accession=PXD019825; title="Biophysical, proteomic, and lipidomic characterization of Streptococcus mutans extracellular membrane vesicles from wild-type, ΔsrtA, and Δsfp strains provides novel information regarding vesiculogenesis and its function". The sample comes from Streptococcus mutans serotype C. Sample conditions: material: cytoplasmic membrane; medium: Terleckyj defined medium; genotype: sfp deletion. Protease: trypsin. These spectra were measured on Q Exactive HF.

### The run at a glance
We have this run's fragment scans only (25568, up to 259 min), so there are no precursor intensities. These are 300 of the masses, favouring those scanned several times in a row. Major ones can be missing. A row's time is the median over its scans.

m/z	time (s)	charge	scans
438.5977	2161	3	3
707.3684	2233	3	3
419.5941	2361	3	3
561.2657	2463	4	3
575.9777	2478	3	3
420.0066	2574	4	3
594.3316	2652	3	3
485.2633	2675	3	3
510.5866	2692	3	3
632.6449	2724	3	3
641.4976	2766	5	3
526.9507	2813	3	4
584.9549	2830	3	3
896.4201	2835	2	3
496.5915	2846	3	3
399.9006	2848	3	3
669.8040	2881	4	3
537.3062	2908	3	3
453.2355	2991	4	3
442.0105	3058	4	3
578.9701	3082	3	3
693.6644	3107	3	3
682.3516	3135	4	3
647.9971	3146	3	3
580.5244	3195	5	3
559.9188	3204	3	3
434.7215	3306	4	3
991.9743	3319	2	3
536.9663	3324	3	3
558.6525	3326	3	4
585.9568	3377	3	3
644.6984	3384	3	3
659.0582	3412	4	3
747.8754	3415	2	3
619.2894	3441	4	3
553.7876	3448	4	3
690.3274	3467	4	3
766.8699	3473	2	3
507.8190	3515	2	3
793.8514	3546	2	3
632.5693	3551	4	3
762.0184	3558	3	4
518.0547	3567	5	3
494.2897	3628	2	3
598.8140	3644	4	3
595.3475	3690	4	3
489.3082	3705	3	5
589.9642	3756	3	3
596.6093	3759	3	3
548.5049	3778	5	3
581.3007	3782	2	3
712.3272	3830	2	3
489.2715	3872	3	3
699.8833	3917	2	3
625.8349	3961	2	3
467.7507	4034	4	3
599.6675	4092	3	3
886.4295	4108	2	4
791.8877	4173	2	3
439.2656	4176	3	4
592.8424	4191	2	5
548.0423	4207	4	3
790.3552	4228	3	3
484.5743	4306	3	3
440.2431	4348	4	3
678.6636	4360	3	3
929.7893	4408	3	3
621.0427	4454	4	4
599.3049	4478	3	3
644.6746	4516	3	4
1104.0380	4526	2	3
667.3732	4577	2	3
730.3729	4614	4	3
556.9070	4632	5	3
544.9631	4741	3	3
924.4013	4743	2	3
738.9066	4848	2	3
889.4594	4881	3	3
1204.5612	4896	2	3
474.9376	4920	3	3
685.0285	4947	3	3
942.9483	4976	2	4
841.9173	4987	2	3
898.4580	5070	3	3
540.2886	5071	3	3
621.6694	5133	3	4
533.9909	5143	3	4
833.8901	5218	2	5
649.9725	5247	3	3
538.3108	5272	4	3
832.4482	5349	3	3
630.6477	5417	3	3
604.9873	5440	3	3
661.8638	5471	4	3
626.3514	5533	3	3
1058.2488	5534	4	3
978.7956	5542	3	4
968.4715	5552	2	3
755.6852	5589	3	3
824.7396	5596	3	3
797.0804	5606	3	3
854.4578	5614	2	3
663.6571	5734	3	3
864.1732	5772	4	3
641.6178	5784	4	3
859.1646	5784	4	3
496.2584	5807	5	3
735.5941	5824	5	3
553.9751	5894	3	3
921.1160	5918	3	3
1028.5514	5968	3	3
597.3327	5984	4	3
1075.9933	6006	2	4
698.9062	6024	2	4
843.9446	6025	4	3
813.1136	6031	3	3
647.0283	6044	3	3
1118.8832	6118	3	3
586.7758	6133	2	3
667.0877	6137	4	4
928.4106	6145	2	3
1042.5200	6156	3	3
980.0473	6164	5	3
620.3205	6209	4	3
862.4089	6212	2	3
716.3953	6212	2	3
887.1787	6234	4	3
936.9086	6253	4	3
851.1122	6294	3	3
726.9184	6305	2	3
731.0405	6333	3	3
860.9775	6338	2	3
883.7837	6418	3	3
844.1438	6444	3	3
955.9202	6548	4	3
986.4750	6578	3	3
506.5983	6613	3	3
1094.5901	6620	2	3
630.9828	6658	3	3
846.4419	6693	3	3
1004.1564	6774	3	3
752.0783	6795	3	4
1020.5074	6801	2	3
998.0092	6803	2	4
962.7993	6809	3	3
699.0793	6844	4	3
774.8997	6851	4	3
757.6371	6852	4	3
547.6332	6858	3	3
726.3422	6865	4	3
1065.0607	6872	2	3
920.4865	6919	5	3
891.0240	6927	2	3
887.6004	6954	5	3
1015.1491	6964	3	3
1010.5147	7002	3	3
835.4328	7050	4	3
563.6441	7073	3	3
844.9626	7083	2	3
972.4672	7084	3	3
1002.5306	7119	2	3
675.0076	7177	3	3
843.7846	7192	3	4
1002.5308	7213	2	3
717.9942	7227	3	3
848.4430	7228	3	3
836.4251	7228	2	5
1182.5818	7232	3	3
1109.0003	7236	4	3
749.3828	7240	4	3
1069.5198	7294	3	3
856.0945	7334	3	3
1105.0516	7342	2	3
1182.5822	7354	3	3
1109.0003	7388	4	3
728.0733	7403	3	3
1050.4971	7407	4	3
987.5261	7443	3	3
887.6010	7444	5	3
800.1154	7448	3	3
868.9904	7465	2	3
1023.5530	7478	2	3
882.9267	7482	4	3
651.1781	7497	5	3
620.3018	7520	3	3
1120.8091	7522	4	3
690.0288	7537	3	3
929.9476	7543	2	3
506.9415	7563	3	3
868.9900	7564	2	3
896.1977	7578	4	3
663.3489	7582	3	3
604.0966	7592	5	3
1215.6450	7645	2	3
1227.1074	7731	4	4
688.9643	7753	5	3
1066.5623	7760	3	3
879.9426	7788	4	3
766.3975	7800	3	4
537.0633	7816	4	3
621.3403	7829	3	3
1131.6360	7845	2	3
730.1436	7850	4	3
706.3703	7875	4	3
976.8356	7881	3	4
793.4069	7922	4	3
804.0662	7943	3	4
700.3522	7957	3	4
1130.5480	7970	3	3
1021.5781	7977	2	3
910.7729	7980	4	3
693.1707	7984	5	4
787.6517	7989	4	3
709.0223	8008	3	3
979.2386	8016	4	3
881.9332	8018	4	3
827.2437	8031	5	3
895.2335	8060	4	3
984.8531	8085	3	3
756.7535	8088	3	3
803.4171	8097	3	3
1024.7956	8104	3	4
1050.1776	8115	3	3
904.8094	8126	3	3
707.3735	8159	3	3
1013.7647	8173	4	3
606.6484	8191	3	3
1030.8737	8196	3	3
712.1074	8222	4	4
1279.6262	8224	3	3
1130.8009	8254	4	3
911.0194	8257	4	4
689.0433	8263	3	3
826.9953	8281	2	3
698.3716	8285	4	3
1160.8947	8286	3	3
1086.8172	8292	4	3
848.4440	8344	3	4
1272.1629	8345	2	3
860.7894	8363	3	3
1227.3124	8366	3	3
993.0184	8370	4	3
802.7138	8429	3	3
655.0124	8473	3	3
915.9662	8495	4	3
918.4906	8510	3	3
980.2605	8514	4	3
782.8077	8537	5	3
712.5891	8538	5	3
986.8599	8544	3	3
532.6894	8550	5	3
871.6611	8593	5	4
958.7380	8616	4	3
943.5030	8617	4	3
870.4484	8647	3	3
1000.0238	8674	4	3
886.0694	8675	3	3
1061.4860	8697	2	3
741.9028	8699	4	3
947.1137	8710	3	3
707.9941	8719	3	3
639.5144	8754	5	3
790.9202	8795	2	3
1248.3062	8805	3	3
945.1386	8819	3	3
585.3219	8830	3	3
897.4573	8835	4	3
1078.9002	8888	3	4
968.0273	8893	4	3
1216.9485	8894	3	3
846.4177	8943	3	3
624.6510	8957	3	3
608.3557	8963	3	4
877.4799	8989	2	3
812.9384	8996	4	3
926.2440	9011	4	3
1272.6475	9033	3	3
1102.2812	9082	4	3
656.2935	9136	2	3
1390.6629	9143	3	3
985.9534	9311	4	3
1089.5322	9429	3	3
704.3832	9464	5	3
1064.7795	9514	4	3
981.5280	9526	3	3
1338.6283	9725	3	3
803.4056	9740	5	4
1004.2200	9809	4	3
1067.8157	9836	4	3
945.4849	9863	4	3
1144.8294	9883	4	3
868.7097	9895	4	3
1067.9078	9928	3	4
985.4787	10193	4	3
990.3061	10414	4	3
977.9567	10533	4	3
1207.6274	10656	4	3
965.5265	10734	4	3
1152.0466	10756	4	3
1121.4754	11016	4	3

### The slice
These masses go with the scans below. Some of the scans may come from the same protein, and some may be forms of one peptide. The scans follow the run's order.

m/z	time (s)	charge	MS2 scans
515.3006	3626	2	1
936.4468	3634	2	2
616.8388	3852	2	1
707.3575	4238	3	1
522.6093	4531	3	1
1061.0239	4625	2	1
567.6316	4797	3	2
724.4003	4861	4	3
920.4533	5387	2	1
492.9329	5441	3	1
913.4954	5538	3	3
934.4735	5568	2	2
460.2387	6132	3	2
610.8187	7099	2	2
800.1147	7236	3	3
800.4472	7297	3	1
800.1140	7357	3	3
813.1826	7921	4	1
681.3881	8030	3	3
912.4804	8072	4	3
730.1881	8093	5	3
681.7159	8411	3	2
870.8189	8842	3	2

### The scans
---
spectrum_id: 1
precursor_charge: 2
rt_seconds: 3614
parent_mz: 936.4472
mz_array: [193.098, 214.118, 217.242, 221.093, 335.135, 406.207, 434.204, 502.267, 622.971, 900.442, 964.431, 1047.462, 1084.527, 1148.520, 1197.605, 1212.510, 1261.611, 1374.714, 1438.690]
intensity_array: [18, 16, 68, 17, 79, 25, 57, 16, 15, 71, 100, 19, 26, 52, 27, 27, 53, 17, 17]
Sequences that fit:
1. GYNVIITM(+15.99)PETM(+15.99)SVER 0.90
Fragment assignments:
a2	193.098
int NV	214.118
b2	221.093
b3	335.135
a4	406.207
b4	434.204
y8-CH4SO	900.442
y8	964.431
y10-CH4SO	1148.520
y10	1212.510
y11-CH4SO	1261.611
y12	1438.690

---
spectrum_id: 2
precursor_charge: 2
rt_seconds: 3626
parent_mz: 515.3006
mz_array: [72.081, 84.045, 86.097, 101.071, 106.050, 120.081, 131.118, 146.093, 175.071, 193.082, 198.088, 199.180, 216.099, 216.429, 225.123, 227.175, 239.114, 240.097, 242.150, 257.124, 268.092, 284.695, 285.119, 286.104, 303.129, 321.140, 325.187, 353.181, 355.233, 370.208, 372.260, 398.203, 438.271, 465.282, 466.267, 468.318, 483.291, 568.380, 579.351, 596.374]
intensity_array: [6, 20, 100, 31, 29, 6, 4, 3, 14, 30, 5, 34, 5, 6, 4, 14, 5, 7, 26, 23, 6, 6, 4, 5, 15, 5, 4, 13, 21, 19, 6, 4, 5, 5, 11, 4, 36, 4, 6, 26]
Sequences that fit:
1. IIQQIIQSS 0.99
Fragment assignments:
imm(Q-NH3)	84.045
imm(L/I)	86.097
imm(Q)	101.071
y1	106.050
y2-H2O	175.071
y2	193.082
int QS-H2O	198.088
a2	199.180
int QS	216.099
b2	227.175
int IQ	242.150
int QQ	257.124
y3-H2O	303.129
y3	321.140
b3	355.233
int IQQ	370.208
b4-H2O	465.282
b4-NH3	466.267
b4	483.291
a5	568.380
b5-NH3	579.351
b5	596.374

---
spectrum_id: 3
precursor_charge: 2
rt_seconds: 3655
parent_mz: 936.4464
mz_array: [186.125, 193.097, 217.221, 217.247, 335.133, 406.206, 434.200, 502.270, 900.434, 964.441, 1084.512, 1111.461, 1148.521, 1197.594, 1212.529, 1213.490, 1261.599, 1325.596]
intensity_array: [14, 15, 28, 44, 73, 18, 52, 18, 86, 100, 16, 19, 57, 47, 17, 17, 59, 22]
The same precursor as scan 1. Recurring here: scan 1's b3, b4, y8 and y10.
Sequences that fit:
1. GYNVIITM(+15.99)PETM(+15.99)SVER 0.90
Fragment assignments:
a2	193.097
b3	335.133
a4	406.206
b4	434.200
y8-CH4SO	900.434
y8	964.441
y9	1111.461
y10-CH4SO	1148.521
y10	1212.529
y11-CH4SO	1261.599
y11	1325.596

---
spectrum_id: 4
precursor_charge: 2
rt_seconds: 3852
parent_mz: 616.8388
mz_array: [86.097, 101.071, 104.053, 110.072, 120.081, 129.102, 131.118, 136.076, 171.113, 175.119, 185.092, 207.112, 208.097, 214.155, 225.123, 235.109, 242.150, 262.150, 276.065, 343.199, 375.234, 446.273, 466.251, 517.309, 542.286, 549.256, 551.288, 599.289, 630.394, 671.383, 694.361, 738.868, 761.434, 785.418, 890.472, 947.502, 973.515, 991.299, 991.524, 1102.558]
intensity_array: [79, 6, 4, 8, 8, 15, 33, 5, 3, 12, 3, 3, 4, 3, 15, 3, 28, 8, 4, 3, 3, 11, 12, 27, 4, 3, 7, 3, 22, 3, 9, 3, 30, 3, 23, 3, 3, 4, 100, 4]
Sequences that fit:
1. LQTEMLAAISR 0.99
Fragment assignments:
imm(L/I)	86.097
imm(Q)	101.071
imm(M)	104.053
y1	175.119
a2	214.155
b2-NH3	225.123
b2	242.150
y2	262.150
b3	343.199
y3	375.234
y4	446.273
y5	517.309
y10-H2O 2+	551.288
y6	630.394
y7	761.434
y8	890.472
y9-H2O	973.515
y9	991.524
y10-NH3	1102.558

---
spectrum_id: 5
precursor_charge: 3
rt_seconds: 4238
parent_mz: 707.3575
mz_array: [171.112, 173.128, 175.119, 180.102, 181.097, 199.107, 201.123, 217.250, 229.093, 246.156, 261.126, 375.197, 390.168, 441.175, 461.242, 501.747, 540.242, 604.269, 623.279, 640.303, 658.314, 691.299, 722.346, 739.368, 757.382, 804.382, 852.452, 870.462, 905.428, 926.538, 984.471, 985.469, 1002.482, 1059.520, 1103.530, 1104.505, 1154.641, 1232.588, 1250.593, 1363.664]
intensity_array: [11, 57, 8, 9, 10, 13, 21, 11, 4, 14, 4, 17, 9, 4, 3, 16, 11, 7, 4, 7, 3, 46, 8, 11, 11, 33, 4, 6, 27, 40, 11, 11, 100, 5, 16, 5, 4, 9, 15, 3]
Sequences that fit:
1. TITGANGGVVFTPTISNDEAR 0.99
Fragment assignments:
int TP-CO	171.112
int IS-CO	173.128
y1	175.119
int TP-H2O	181.097
int TP	199.107
int IS	201.123
int NGG	229.093
y2	246.156
y3	375.197
y9 2+	501.747
y5	604.269
y6	691.299
y7	804.382
b10-H2O	852.452
b10	870.462
y8	905.428
y9-H2O	984.471
y9-NH3	985.469
y9	1002.482
y10	1103.530
y11-H2O	1232.588
y11	1250.593

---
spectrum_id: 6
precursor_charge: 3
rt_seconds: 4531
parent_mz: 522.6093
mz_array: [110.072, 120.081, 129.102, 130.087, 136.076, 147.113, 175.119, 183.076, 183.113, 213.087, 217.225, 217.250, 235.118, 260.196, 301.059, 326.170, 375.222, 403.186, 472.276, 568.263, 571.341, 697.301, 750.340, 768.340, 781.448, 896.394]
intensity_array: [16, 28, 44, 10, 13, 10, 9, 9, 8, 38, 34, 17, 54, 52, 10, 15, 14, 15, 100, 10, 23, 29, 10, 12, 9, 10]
Sequences that fit:
1. HPWFEAQVVPDLK 0.99
Fragment assignments:
imm(H)	110.072
imm(F)	120.081
y1-H2O	129.102
y1-NH3	130.087
y1	147.113
int PD	213.087
b2	235.118
y2	260.196
int PDL	326.170
y3	375.222
b3-H2O	403.186
y4	472.276
b4	568.263
y5	571.341
b5	697.301
b6-H2O	750.340
b6	768.340
y7-NH3	781.448
b7	896.394

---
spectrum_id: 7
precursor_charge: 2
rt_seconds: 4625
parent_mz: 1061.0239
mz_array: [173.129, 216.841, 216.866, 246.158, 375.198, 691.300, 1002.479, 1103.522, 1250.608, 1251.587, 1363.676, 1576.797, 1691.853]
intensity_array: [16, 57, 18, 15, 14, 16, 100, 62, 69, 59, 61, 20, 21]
Sequences that fit:
1. TVTGANGGVIFTPTISDDEAR 0.60
Fragment assignments:
a2	173.129
y2	246.158
y3	375.198
y11	1251.587
y16	1691.853

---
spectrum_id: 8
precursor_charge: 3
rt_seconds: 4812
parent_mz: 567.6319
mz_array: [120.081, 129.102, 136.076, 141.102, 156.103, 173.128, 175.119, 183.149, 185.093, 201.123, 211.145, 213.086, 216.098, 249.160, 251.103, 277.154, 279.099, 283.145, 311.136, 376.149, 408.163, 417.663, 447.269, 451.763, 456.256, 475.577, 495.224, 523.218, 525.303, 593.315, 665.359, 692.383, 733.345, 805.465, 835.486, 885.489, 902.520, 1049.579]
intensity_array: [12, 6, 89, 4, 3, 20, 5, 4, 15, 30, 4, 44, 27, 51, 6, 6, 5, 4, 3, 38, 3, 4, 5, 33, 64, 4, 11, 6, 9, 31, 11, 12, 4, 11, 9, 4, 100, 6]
Sequences that fit:
1. YLPDYFPLVHPSPR 0.99
Fragment assignments:
imm(F)	120.081
imm(Y)	136.076
y1	175.119
int LP-CO	183.149
int PS	185.093
int LP	211.145
int PD	213.086
a2	249.160
int DY-CO	251.103
b2	277.154
int DY	279.099
int YF-CO	283.145
int YF	311.136
int PDY	376.149
int PLVH	447.269
y8 2+	451.763
y4	456.256
int PDYF	523.218
y5	593.315
y6	692.383
y7	805.465
y8-NH3	885.489
y8	902.520
y9	1049.579

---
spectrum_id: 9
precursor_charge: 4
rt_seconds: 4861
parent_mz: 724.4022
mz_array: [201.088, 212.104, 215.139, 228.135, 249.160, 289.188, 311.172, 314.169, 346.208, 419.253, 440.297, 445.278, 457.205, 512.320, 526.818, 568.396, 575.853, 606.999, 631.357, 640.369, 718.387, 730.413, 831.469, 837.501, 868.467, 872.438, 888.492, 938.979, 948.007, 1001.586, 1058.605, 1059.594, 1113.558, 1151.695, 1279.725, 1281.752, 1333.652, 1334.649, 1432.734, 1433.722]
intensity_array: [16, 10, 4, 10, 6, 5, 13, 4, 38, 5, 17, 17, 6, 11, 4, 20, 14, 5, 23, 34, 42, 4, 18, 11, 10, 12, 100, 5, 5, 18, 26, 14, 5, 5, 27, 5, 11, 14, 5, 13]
Sequences that fit:
1. RGLIKPGDTIVEPTSGNTGIGLSWVGAAK 0.99
Fragment assignments:
int TI	215.139
int GIG	228.135
y3	289.188
y4	346.208
b8 2+	419.253
b4	440.297
y5	445.278
int PTSGN	457.205
b5	568.396
b11 2+	575.853
y6	631.357
b12 2+	640.369
y7	718.387
b14-H2O 2+	730.413
y8	831.469
b8	837.501
b17 2+	868.467
y9	888.492
b19-NH3 2+	938.979
y10	1001.586
y11	1058.605
b12	1279.725

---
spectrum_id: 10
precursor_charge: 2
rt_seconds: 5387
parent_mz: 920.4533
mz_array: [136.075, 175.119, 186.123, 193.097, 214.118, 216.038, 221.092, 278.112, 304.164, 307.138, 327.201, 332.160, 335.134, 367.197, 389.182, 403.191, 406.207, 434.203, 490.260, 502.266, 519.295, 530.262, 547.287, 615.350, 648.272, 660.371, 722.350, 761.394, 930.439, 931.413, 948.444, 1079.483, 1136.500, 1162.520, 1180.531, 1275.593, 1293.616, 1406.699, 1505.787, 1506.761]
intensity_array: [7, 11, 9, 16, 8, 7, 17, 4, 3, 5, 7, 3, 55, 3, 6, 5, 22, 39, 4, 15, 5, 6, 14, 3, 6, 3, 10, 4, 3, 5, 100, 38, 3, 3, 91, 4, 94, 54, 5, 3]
Against scan 3, the neutral mass is about 31.99 Da lighter. Shared peaks include that scan's b3 and b4. Shifted by that mass: scan 3's y9 to 1079.483, y10 to 1180.531, y11 to 1293.616.
Sequences that fit:
1. GYNVIITMPETMSVER 0.99
Fragment assignments:
imm(Y)	136.075
y1	175.119
int NV-CO	186.123
a2	193.097
int NV	214.118
b2	221.092
int YN	278.112
y2	304.164
a3	307.138
int NVI	327.201
b3	335.134
a4	406.207
b4	434.203
y4	490.260
a5	519.295
b5-NH3	530.262
b5	547.287
b6	660.371
y6	722.350
y8-H2O	930.439
y8-NH3	931.413
y8	948.444
y9	1079.483
y10-H2O	1162.520
y10	1180.531
y11	1293.616
y12	1406.699

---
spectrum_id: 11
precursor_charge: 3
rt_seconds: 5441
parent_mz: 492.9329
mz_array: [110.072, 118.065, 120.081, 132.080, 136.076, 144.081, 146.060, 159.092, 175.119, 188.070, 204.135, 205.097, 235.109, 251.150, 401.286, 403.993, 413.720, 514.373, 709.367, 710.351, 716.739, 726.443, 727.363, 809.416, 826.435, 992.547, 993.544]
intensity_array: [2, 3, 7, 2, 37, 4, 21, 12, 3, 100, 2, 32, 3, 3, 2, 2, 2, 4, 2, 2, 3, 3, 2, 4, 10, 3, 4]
Sequences that fit:
1. QKNIGGEVIAYVW 0.90
Fragment assignments:
b2-H2O 2+	120.081
imm(Y)	136.076
imm(W)	159.092
y1	205.097
int AY	235.109
b8 2+	413.720
b7-H2O	709.367
b7-NH3	710.351
b7	727.363
b8-NH3	809.416
b8	826.435
b10-H2O	992.547
b10-NH3	993.544

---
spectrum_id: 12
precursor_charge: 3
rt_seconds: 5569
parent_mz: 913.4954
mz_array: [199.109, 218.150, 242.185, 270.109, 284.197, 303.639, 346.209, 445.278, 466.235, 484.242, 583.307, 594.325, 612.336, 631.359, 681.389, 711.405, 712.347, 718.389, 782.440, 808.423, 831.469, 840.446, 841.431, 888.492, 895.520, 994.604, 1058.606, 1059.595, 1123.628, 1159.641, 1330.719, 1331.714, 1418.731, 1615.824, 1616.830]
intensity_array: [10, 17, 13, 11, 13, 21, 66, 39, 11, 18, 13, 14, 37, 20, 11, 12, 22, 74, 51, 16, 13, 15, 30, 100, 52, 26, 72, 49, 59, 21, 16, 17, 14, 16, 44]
Against scan 9, the neutral mass is about 156.12 Da lighter. The peaks in common include that scan's y4, y5, y6, y7, y8, y9 and y11. Moved by the same mass: scan 9's b8 to 681.389 (b7 here), b12 to 1123.628 (b11 here).
Sequences that fit:
1. GLIKPGDTIVEPTSGNTGIGLSWVGAAK 0.99
Fragment assignments:
int PT	199.109
y2	218.150
int IK	242.185
int PGD	270.109
b3	284.197
y4	346.209
y5	445.278
int PGDTI	484.242
int PGDTIV	583.307
y6	631.359
b7	681.389
y7	718.389
b8	782.440
y17 2+	808.423
y8	831.469
y9	888.492
b9	895.520
b10	994.604
y11	1058.606
b11	1123.628
y12	1159.641
y14	1330.719
y14 iso1	1331.714
y17	1615.824

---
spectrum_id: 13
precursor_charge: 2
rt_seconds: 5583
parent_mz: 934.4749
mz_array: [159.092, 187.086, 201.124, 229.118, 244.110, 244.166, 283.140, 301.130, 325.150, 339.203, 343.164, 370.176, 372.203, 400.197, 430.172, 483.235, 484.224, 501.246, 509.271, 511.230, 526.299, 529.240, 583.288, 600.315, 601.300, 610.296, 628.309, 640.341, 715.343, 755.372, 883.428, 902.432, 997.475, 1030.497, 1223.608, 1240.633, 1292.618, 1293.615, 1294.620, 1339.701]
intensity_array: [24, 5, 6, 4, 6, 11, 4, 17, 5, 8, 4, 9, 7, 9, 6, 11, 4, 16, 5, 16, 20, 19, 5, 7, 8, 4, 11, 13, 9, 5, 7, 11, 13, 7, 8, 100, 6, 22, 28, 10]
Sequences that fit:
1. EVGGWVPLQFDNPANPK 0.99
Fragment assignments:
imm(W)	159.092
a2	201.124
b2	229.118
int GW	244.110
y2	244.166
int NPA	283.140
int GGW	301.130
b4-H2O	325.150
int PLQ	339.203
b4	343.164
int VGGW	400.197
a5	501.246
y5-NH3	509.271
b5-H2O	511.230
y5	526.299
b5	529.240
a6	600.315
int PLQFD	601.300
b6-H2O	610.296
b6	628.309
y6	640.341
int PLQFDN	715.343
y7	755.372
y8	902.432
y9	1030.497
y11-NH3	1223.608
y11	1240.633
y12	1339.701

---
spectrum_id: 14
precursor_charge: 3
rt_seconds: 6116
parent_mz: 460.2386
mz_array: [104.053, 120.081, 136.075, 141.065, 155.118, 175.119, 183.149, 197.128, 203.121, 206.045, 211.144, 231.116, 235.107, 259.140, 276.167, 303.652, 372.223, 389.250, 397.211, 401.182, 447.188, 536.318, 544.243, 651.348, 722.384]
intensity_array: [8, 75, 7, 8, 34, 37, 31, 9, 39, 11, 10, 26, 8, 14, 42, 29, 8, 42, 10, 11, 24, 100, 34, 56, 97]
Sequences that fit:
1. VMTDPIADFLTR 0.99
Fragment assignments:
imm(M)	104.053
imm(F)	120.081
y1	175.119
int PI-CO	183.149
a2	203.121
int PI	211.144
b2	231.116
y2-NH3	259.140
y2	276.167
y3-NH3	372.223
y3	389.250
int DPIA	397.211
b4	447.188
y4	536.318
b5	544.243
y5	651.348
y6	722.384

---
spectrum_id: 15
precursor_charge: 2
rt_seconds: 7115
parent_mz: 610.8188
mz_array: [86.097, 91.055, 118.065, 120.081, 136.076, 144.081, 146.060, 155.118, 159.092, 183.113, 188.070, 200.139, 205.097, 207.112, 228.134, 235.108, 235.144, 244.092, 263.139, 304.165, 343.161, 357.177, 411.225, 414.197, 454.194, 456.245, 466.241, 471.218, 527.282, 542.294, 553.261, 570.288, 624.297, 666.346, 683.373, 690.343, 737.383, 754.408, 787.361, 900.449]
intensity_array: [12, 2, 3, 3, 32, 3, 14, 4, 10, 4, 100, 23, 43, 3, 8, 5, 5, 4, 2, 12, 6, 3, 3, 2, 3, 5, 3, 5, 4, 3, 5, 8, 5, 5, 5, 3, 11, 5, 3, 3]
Against scan 11, this peptide measures about 256.15 Da lighter. Recurring here: scan 11's y1. Shifted by that mass: scan 11's b7 to 471.218 (b5 here), b8 to 570.288 (b6 here).
Sequences that fit:
1. NIGGEVIAYVW 0.99
Fragment assignments:
imm(L/I)	86.097
imm(Y)	136.076
imm(W)	159.092
a2	200.139
y1	205.097
int AY-CO	207.112
b2	228.134
int AY	235.108
int YV-CO	235.144
int GGE	244.092
int YV	263.139
y2	304.165
int GGEV	343.161
int IGGE	357.177
b5-NH3	454.194
b5	471.218
a6	542.294
b6-NH3	553.261
b6	570.288
b7-NH3	666.346
b7	683.373
b8-NH3	737.383
b8	754.408
b9-NH3	900.449

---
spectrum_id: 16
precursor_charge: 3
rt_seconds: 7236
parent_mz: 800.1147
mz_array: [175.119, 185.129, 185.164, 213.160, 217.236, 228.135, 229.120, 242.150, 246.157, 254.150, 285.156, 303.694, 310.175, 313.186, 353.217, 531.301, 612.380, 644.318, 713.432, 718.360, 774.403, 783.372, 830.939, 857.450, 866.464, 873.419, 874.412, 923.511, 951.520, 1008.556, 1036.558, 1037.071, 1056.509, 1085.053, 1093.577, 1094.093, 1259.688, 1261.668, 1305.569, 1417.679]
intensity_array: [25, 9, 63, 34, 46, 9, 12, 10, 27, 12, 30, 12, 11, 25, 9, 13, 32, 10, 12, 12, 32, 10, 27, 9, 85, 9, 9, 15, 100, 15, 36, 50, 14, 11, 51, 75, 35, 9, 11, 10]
Sequences that fit:
1. VLNGLGIAIISTSEGLLTDREAR 0.90
Fragment assignments:
y1	175.119
int IA	185.129
a2	185.164
b2	213.160
int LN	228.135
int GIA	242.150
y2	246.157
int LNG	285.156
b3-NH3	310.175
y4	531.301
y14 2+	774.403
y15 2+	830.939
y16-H2O 2+	857.450
y16 2+	866.464
y18 2+	951.520
y20 2+	1036.558
y21 2+	1093.577
y13-NH3	1417.679

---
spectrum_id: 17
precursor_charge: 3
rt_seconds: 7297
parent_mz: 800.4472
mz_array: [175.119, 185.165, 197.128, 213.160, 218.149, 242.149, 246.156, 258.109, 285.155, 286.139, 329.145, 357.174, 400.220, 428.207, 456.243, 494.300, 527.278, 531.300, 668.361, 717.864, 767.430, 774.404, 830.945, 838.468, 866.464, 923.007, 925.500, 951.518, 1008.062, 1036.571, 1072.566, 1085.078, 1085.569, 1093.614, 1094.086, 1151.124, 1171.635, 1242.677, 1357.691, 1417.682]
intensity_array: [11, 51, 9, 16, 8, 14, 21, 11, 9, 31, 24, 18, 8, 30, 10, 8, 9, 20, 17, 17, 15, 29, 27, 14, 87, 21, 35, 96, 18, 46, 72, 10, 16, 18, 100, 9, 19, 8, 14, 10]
Against scan 16, the neutral mass is about 1.00 Da heavier. The peaks in common include scan 16's y1, y2, y4, y14 2+, y15 2+, y16 2+, y18 2+ and y20 2+. Shifted by that mass, divided by the ion's charge: that scan's y21 2+ to 1094.086.
Sequences that fit:
1. VLN(+0.98)GLGIAIISTSEGLLTDREAR 0.95
Fragment assignments:
y1	175.119
a2	185.165
b2	213.160
int GIA	242.149
y2	246.156
int LN(+0.98)G	286.139
y4	531.300
y13 2+	717.864
y14 2+	774.404
y15 2+	830.945
y16 2+	866.464
y17 2+	923.007
y18 2+	951.518
y19 2+	1008.062
y20 2+	1036.571
y21-H2O 2+	1085.078
y21-NH3 2+	1085.569
y21 2+	1094.086
y13-NH3	1417.682

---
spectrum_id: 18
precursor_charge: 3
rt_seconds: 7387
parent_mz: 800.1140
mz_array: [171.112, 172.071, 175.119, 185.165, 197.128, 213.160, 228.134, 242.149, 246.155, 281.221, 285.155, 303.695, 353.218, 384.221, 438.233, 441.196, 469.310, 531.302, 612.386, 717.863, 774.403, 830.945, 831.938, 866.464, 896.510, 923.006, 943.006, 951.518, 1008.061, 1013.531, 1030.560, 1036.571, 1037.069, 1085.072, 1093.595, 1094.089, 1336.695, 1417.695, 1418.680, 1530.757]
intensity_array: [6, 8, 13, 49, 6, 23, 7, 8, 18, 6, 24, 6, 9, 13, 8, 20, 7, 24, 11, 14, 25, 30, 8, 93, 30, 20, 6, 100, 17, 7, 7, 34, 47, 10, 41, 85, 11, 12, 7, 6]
The same precursor as scan 16, but 3 min later. The peaks in common include that scan's y2, y4, y14 2+, y15 2+, y16 2+, y18 2+, y20 2+ and y21 2+.
Sequences that fit:
1. VLNGLGIAIISTSEGLLTDREAR 0.99
Fragment assignments:
int GL	171.112
int NG	172.071
y1	175.119
a2	185.165
b2	213.160
int LN	228.134
int GIA	242.149
y2	246.155
int LNG	285.155
b4	384.221
y4	531.302
y13 2+	717.863
y14 2+	774.403
y15 2+	830.945
y16 2+	866.464
y17 2+	923.006
y18-NH3 2+	943.006
y18 2+	951.518
y19 2+	1008.061
y9-NH3	1013.531
y9	1030.560
y20 2+	1036.571
y20 2+ iso1	1037.069
y21-NH3 2+	1085.072
y21 2+	1093.595
y21 2+ iso1	1094.089
y13-NH3	1417.695

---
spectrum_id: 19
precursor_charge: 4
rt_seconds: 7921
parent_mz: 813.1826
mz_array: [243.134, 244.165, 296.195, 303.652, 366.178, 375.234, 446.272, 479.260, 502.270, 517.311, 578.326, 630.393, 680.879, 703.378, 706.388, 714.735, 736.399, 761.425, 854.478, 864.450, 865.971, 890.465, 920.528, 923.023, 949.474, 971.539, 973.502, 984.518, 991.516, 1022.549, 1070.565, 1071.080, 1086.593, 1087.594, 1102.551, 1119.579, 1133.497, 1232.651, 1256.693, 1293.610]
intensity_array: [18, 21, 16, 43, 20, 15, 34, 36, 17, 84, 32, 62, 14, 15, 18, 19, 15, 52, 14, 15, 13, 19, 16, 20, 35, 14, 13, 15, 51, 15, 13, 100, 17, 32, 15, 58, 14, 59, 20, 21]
Relative to scan 4, this peptide measures about 2017.04 Da heavier. The peaks in common include that scan's y3, y4, y5, y6, y7, y8 and y9.
Sequences that fit:
1. LDHIVQQDQSELLEIQKLQTEMLAAISR 0.99
Fragment assignments:
int EL	243.134
b3	366.178
y3	375.234
y4	446.272
b4	479.260
y5	517.311
b5	578.326
y6	630.393
y12 2+	680.879
b6	706.388
y13-NH3 2+	736.399
y7	761.425
y15 2+	865.971
y8	890.465
b8	949.474
y9-H2O	973.502
y9	991.516
y10-NH3	1102.551
y10	1119.579
y11	1232.651
b11	1293.610

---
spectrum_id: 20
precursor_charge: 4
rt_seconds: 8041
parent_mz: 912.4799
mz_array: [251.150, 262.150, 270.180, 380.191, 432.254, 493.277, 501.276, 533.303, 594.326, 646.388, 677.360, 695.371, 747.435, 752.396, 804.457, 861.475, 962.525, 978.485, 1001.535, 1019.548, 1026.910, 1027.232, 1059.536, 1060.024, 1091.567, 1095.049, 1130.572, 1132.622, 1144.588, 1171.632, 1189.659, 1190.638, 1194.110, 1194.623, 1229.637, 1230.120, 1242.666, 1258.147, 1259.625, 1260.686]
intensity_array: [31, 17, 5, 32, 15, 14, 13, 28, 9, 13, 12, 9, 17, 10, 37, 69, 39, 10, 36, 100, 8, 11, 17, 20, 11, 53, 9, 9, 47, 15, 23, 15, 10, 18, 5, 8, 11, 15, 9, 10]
Sequences that fit:
1. IHELTTGPEILEAFGSHGLDAVVAGIGTGGTITGISR 0.99
Fragment assignments:
b2	251.150
y2	262.150
int AVV	270.180
b3	380.191
y4	432.254
b4	493.277
y11-H2O 2+	501.276
y5	533.303
b5	594.326
y6	646.388
b6-H2O	677.360
b6	695.371
y7	747.435
b7	752.396
y8	804.457
y9	861.475
y10	962.525
b9	978.485
y11-H2O	1001.535
y11	1019.548
b20 2+	1059.536
b10	1091.567
b21 2+	1095.049
y12	1132.622
b22 2+	1144.588
y13-H2O	1171.632
y13	1189.659
b23 2+	1194.110
b24 2+	1229.637
y14-H2O	1242.666
b25 2+	1258.147
y14	1260.686

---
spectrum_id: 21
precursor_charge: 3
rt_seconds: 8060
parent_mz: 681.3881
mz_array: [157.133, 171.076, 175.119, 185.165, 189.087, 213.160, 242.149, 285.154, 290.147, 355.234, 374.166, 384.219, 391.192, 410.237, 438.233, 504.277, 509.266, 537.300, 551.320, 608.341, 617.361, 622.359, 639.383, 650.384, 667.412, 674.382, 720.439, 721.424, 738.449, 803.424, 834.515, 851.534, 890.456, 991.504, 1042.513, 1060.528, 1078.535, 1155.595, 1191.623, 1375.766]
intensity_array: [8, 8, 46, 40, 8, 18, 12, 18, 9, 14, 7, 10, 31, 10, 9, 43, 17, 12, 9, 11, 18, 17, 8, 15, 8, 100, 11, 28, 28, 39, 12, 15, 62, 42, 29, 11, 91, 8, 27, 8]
Against scan 18, the neutral mass is about 356.18 Da lighter. Shared peaks include that scan's b2, b4 and y1. Moved by the same mass: scan 18's y9 to 674.382 (y6 here).
Sequences that fit:
1. VLNGLGIAIISTSEGLLTDR 0.99
Fragment assignments:
int ST-H2O	171.076
y1	175.119
a2	185.165
int ST	189.087
b2	213.160
int GIA	242.149
int LNG	285.154
y2	290.147
int LGIA	355.234
y3-NH3	374.166
b4	384.219
y3	391.192
y4	504.277
b6-NH3	537.300
y5	617.361
b7-NH3	650.384
b7	667.412
y6	674.382
b8-H2O	720.439
b8-NH3	721.424
b8	738.449
y7	803.424
b9	851.534
y8	890.456
y9	991.504
y10-H2O	1060.528
y10	1078.535
y11	1191.623

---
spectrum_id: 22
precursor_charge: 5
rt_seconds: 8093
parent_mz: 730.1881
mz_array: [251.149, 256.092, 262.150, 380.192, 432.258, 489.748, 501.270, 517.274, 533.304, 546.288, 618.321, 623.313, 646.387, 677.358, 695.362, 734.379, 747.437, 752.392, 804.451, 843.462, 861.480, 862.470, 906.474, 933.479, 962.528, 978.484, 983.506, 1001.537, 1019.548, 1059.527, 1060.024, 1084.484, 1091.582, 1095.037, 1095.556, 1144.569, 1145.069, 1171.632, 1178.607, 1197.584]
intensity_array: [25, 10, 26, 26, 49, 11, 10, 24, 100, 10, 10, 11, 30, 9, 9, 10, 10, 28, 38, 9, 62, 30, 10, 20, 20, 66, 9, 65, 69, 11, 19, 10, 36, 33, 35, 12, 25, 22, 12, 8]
Same neutral mass as scan 20, at another charge. Recurring here: scan 20's y4, y5, y6, y7, y8, y9, y10 and y11.
Sequences that fit:
1. IHELTTGPEILEAFGSHGLDAVVAGIGTGGTITGISR 0.99
Fragment assignments:
b2	251.149
y2	262.150
b3	380.192
y4	432.258
b9 2+	489.748
y11-H2O 2+	501.270
y5	533.304
b10 2+	546.288
y6	646.387
b6-H2O	677.358
b6	695.362
b7-H2O	734.379
y7	747.437
b7	752.392
y8	804.451
y9-H2O	843.462
y9	861.480
y29 3+	933.479
y10	962.528
b9	978.484
y11-H2O	1001.537
y11	1019.548
b20 2+	1059.527
b20 2+ iso1	1060.024
b10	1091.582
b21 2+	1095.037
b22 2+	1144.569
b22 2+ iso1	1145.069
y13-H2O	1171.632
y36 3+	1178.607

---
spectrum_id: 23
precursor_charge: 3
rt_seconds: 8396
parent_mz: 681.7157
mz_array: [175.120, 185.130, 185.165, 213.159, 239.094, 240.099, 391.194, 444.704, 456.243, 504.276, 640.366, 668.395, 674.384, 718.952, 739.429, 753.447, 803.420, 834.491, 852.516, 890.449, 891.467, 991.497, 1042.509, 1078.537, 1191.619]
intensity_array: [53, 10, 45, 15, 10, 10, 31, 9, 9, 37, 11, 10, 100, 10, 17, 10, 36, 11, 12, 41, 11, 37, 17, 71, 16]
Compared with scan 21, this peptide measures about 0.98 Da heavier. The peaks in common include scan 21's y3, y4, y6, y7, y8, y9, y10 and y11. Moved by the same mass: scan 21's b7 to 668.395, b8 to 739.429, b9 to 852.516.
Sequences that fit:
1. VLN(+0.98)GLGIAIISTSEGLLTDR 0.90
Fragment assignments:
y1	175.120
a2	185.165
b2	213.159
y3	391.194
y4	504.276
b7	668.395
y6	674.384
b8	739.429
y7	803.420
b9	852.516
y8	890.449
y9	991.497
y10	1078.537
y11	1191.619

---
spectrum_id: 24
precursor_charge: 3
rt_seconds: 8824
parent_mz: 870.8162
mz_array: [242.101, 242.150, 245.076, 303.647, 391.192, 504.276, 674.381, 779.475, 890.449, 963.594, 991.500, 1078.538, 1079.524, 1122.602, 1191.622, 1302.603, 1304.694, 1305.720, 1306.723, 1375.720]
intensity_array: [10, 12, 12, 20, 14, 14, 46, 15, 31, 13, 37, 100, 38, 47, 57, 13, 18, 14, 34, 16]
Compared with scan 21, the neutral mass is about 568.28 Da heavier. Shared peaks include that scan's y3, y4, y6, y8, y9, y10 and y11. Shifted by that mass: scan 21's b8 to 1306.723 (b13 here).
Sequences that fit:
1. EDVPKVLNGLGIAIISTSEGLLTDR 0.90
Fragment assignments:
int GIA	242.150
b2	245.076
y3	391.192
y4	504.276
y6	674.381
y8	890.449
y9	991.500
y10	1078.538
b11	1122.602
y11	1191.622
y12	1304.694
precursor 2+	1305.720
b13	1306.723
y13	1375.720

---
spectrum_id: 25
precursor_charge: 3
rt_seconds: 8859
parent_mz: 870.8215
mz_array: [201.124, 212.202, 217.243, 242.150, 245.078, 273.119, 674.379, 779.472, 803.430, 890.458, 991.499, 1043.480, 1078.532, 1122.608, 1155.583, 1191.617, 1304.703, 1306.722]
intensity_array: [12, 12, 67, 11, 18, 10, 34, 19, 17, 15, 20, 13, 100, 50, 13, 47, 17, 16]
The same precursor as scan 24. Recurring here: that scan's b11, b13, y6, y8, y9, y10, y11 and y12.
Sequences that fit:
1. EDVPKVLNGLGIAIISTSEGLLTDR 0.90
Fragment assignments:
int IS	201.124
int GIA	242.150
b2	245.078
y2-NH3	273.119
y6	674.379
y7	803.430
y8	890.458
y9	991.499
y10	1078.532
b11	1122.608
y11	1191.617
y12	1304.703
b13	1306.722

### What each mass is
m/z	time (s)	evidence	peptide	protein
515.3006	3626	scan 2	IIQQIIQSS	Uracil-DNA glycosylase family protein (A0AAX1K3S6)
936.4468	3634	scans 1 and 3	GYNVIITM(+15.99)PETM(+15.99)SVER	cysK
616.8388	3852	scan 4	LQTEMLAAISR	DUF1003 domain-containing protein (A0AAX1K3G9)
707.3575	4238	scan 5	TITGANGGVVFTPTISNDEAR	purR
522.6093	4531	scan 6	HPWFEAQVVPDLK	Uracil-DNA glycosylase family protein (A0AAX1K3S6)
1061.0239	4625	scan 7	TVTGANGGVIFTPTISDDEAR (uncertain)	a variant or close relative of purR, if the peptide is right
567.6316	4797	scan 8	YLPDYFPLVHPSPR	Uracil-DNA glycosylase family protein (A0AAX1K3S6)
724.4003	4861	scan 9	RGLIKPGDTIVEPTSGNTGIGLSWVGAAK	cysK
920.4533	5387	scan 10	GYNVIITMPETMSVER	cysK
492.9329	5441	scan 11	QKNIGGEVIAYVW	a variant or close relative of rpsH
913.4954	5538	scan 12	GLIKPGDTIVEPTSGNTGIGLSWVGAAK	cysK
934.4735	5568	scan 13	EVGGWVPLQFDNPANPK	cysK
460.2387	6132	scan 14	VMTDPIADFLTR	rpsH
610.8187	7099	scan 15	NIGGEVIAYVW	a variant or close relative of rpsH
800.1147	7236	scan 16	VLNGLGIAIISTSEGLLTDREAR	rpsH
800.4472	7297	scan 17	VLN(+0.98)GLGIAIISTSEGLLTDREAR	rpsH
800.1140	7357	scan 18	VLNGLGIAIISTSEGLLTDREAR	rpsH
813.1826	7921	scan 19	LDHIVQQDQSELLEIQKLQTEMLAAISR	DUF1003 domain-containing protein (A0AAX1K3G9)
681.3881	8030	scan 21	VLNGLGIAIISTSEGLLTDR	rpsH
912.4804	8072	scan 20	IHELTTGPEILEAFGSHGLDAVVAGIGTGGTITGISR	cysK
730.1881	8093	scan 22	IHELTTGPEILEAFGSHGLDAVVAGIGTGGTITGISR	cysK
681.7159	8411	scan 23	VLN(+0.98)GLGIAIISTSEGLLTDR	rpsH
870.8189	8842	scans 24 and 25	EDVPKVLNGLGIAIISTSEGLLTDR	rpsH

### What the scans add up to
- Scans 1, 3, 9, 10, 12, 13, 20 and 22: 5 peptides of Cysteine synthase (cysK, A0AAX1JZP6). These scans cover residues 59-103 and 136-189 of its 308 residues.
- Scans 2, 6 and 8: 3 peptides of Uracil-DNA glycosylase family protein (IGS65_002125, A0AAX1K3S6). These scans cover residues 152-165, 173-185 and 187-195 of its 195 residues.
- Scans 4 and 19: 2 peptides of DUF1003 domain-containing protein (IGS65_001795, A0AAX1K3G9). These scans cover residues 205-232 of its 252 residues.
- Scans 11, 14, 15, 16, 17, 18, 21, 23, 24 and 25: 6 peptides of Small ribosomal subunit protein uS8 (rpsH, Q8DS27) or of its close relatives.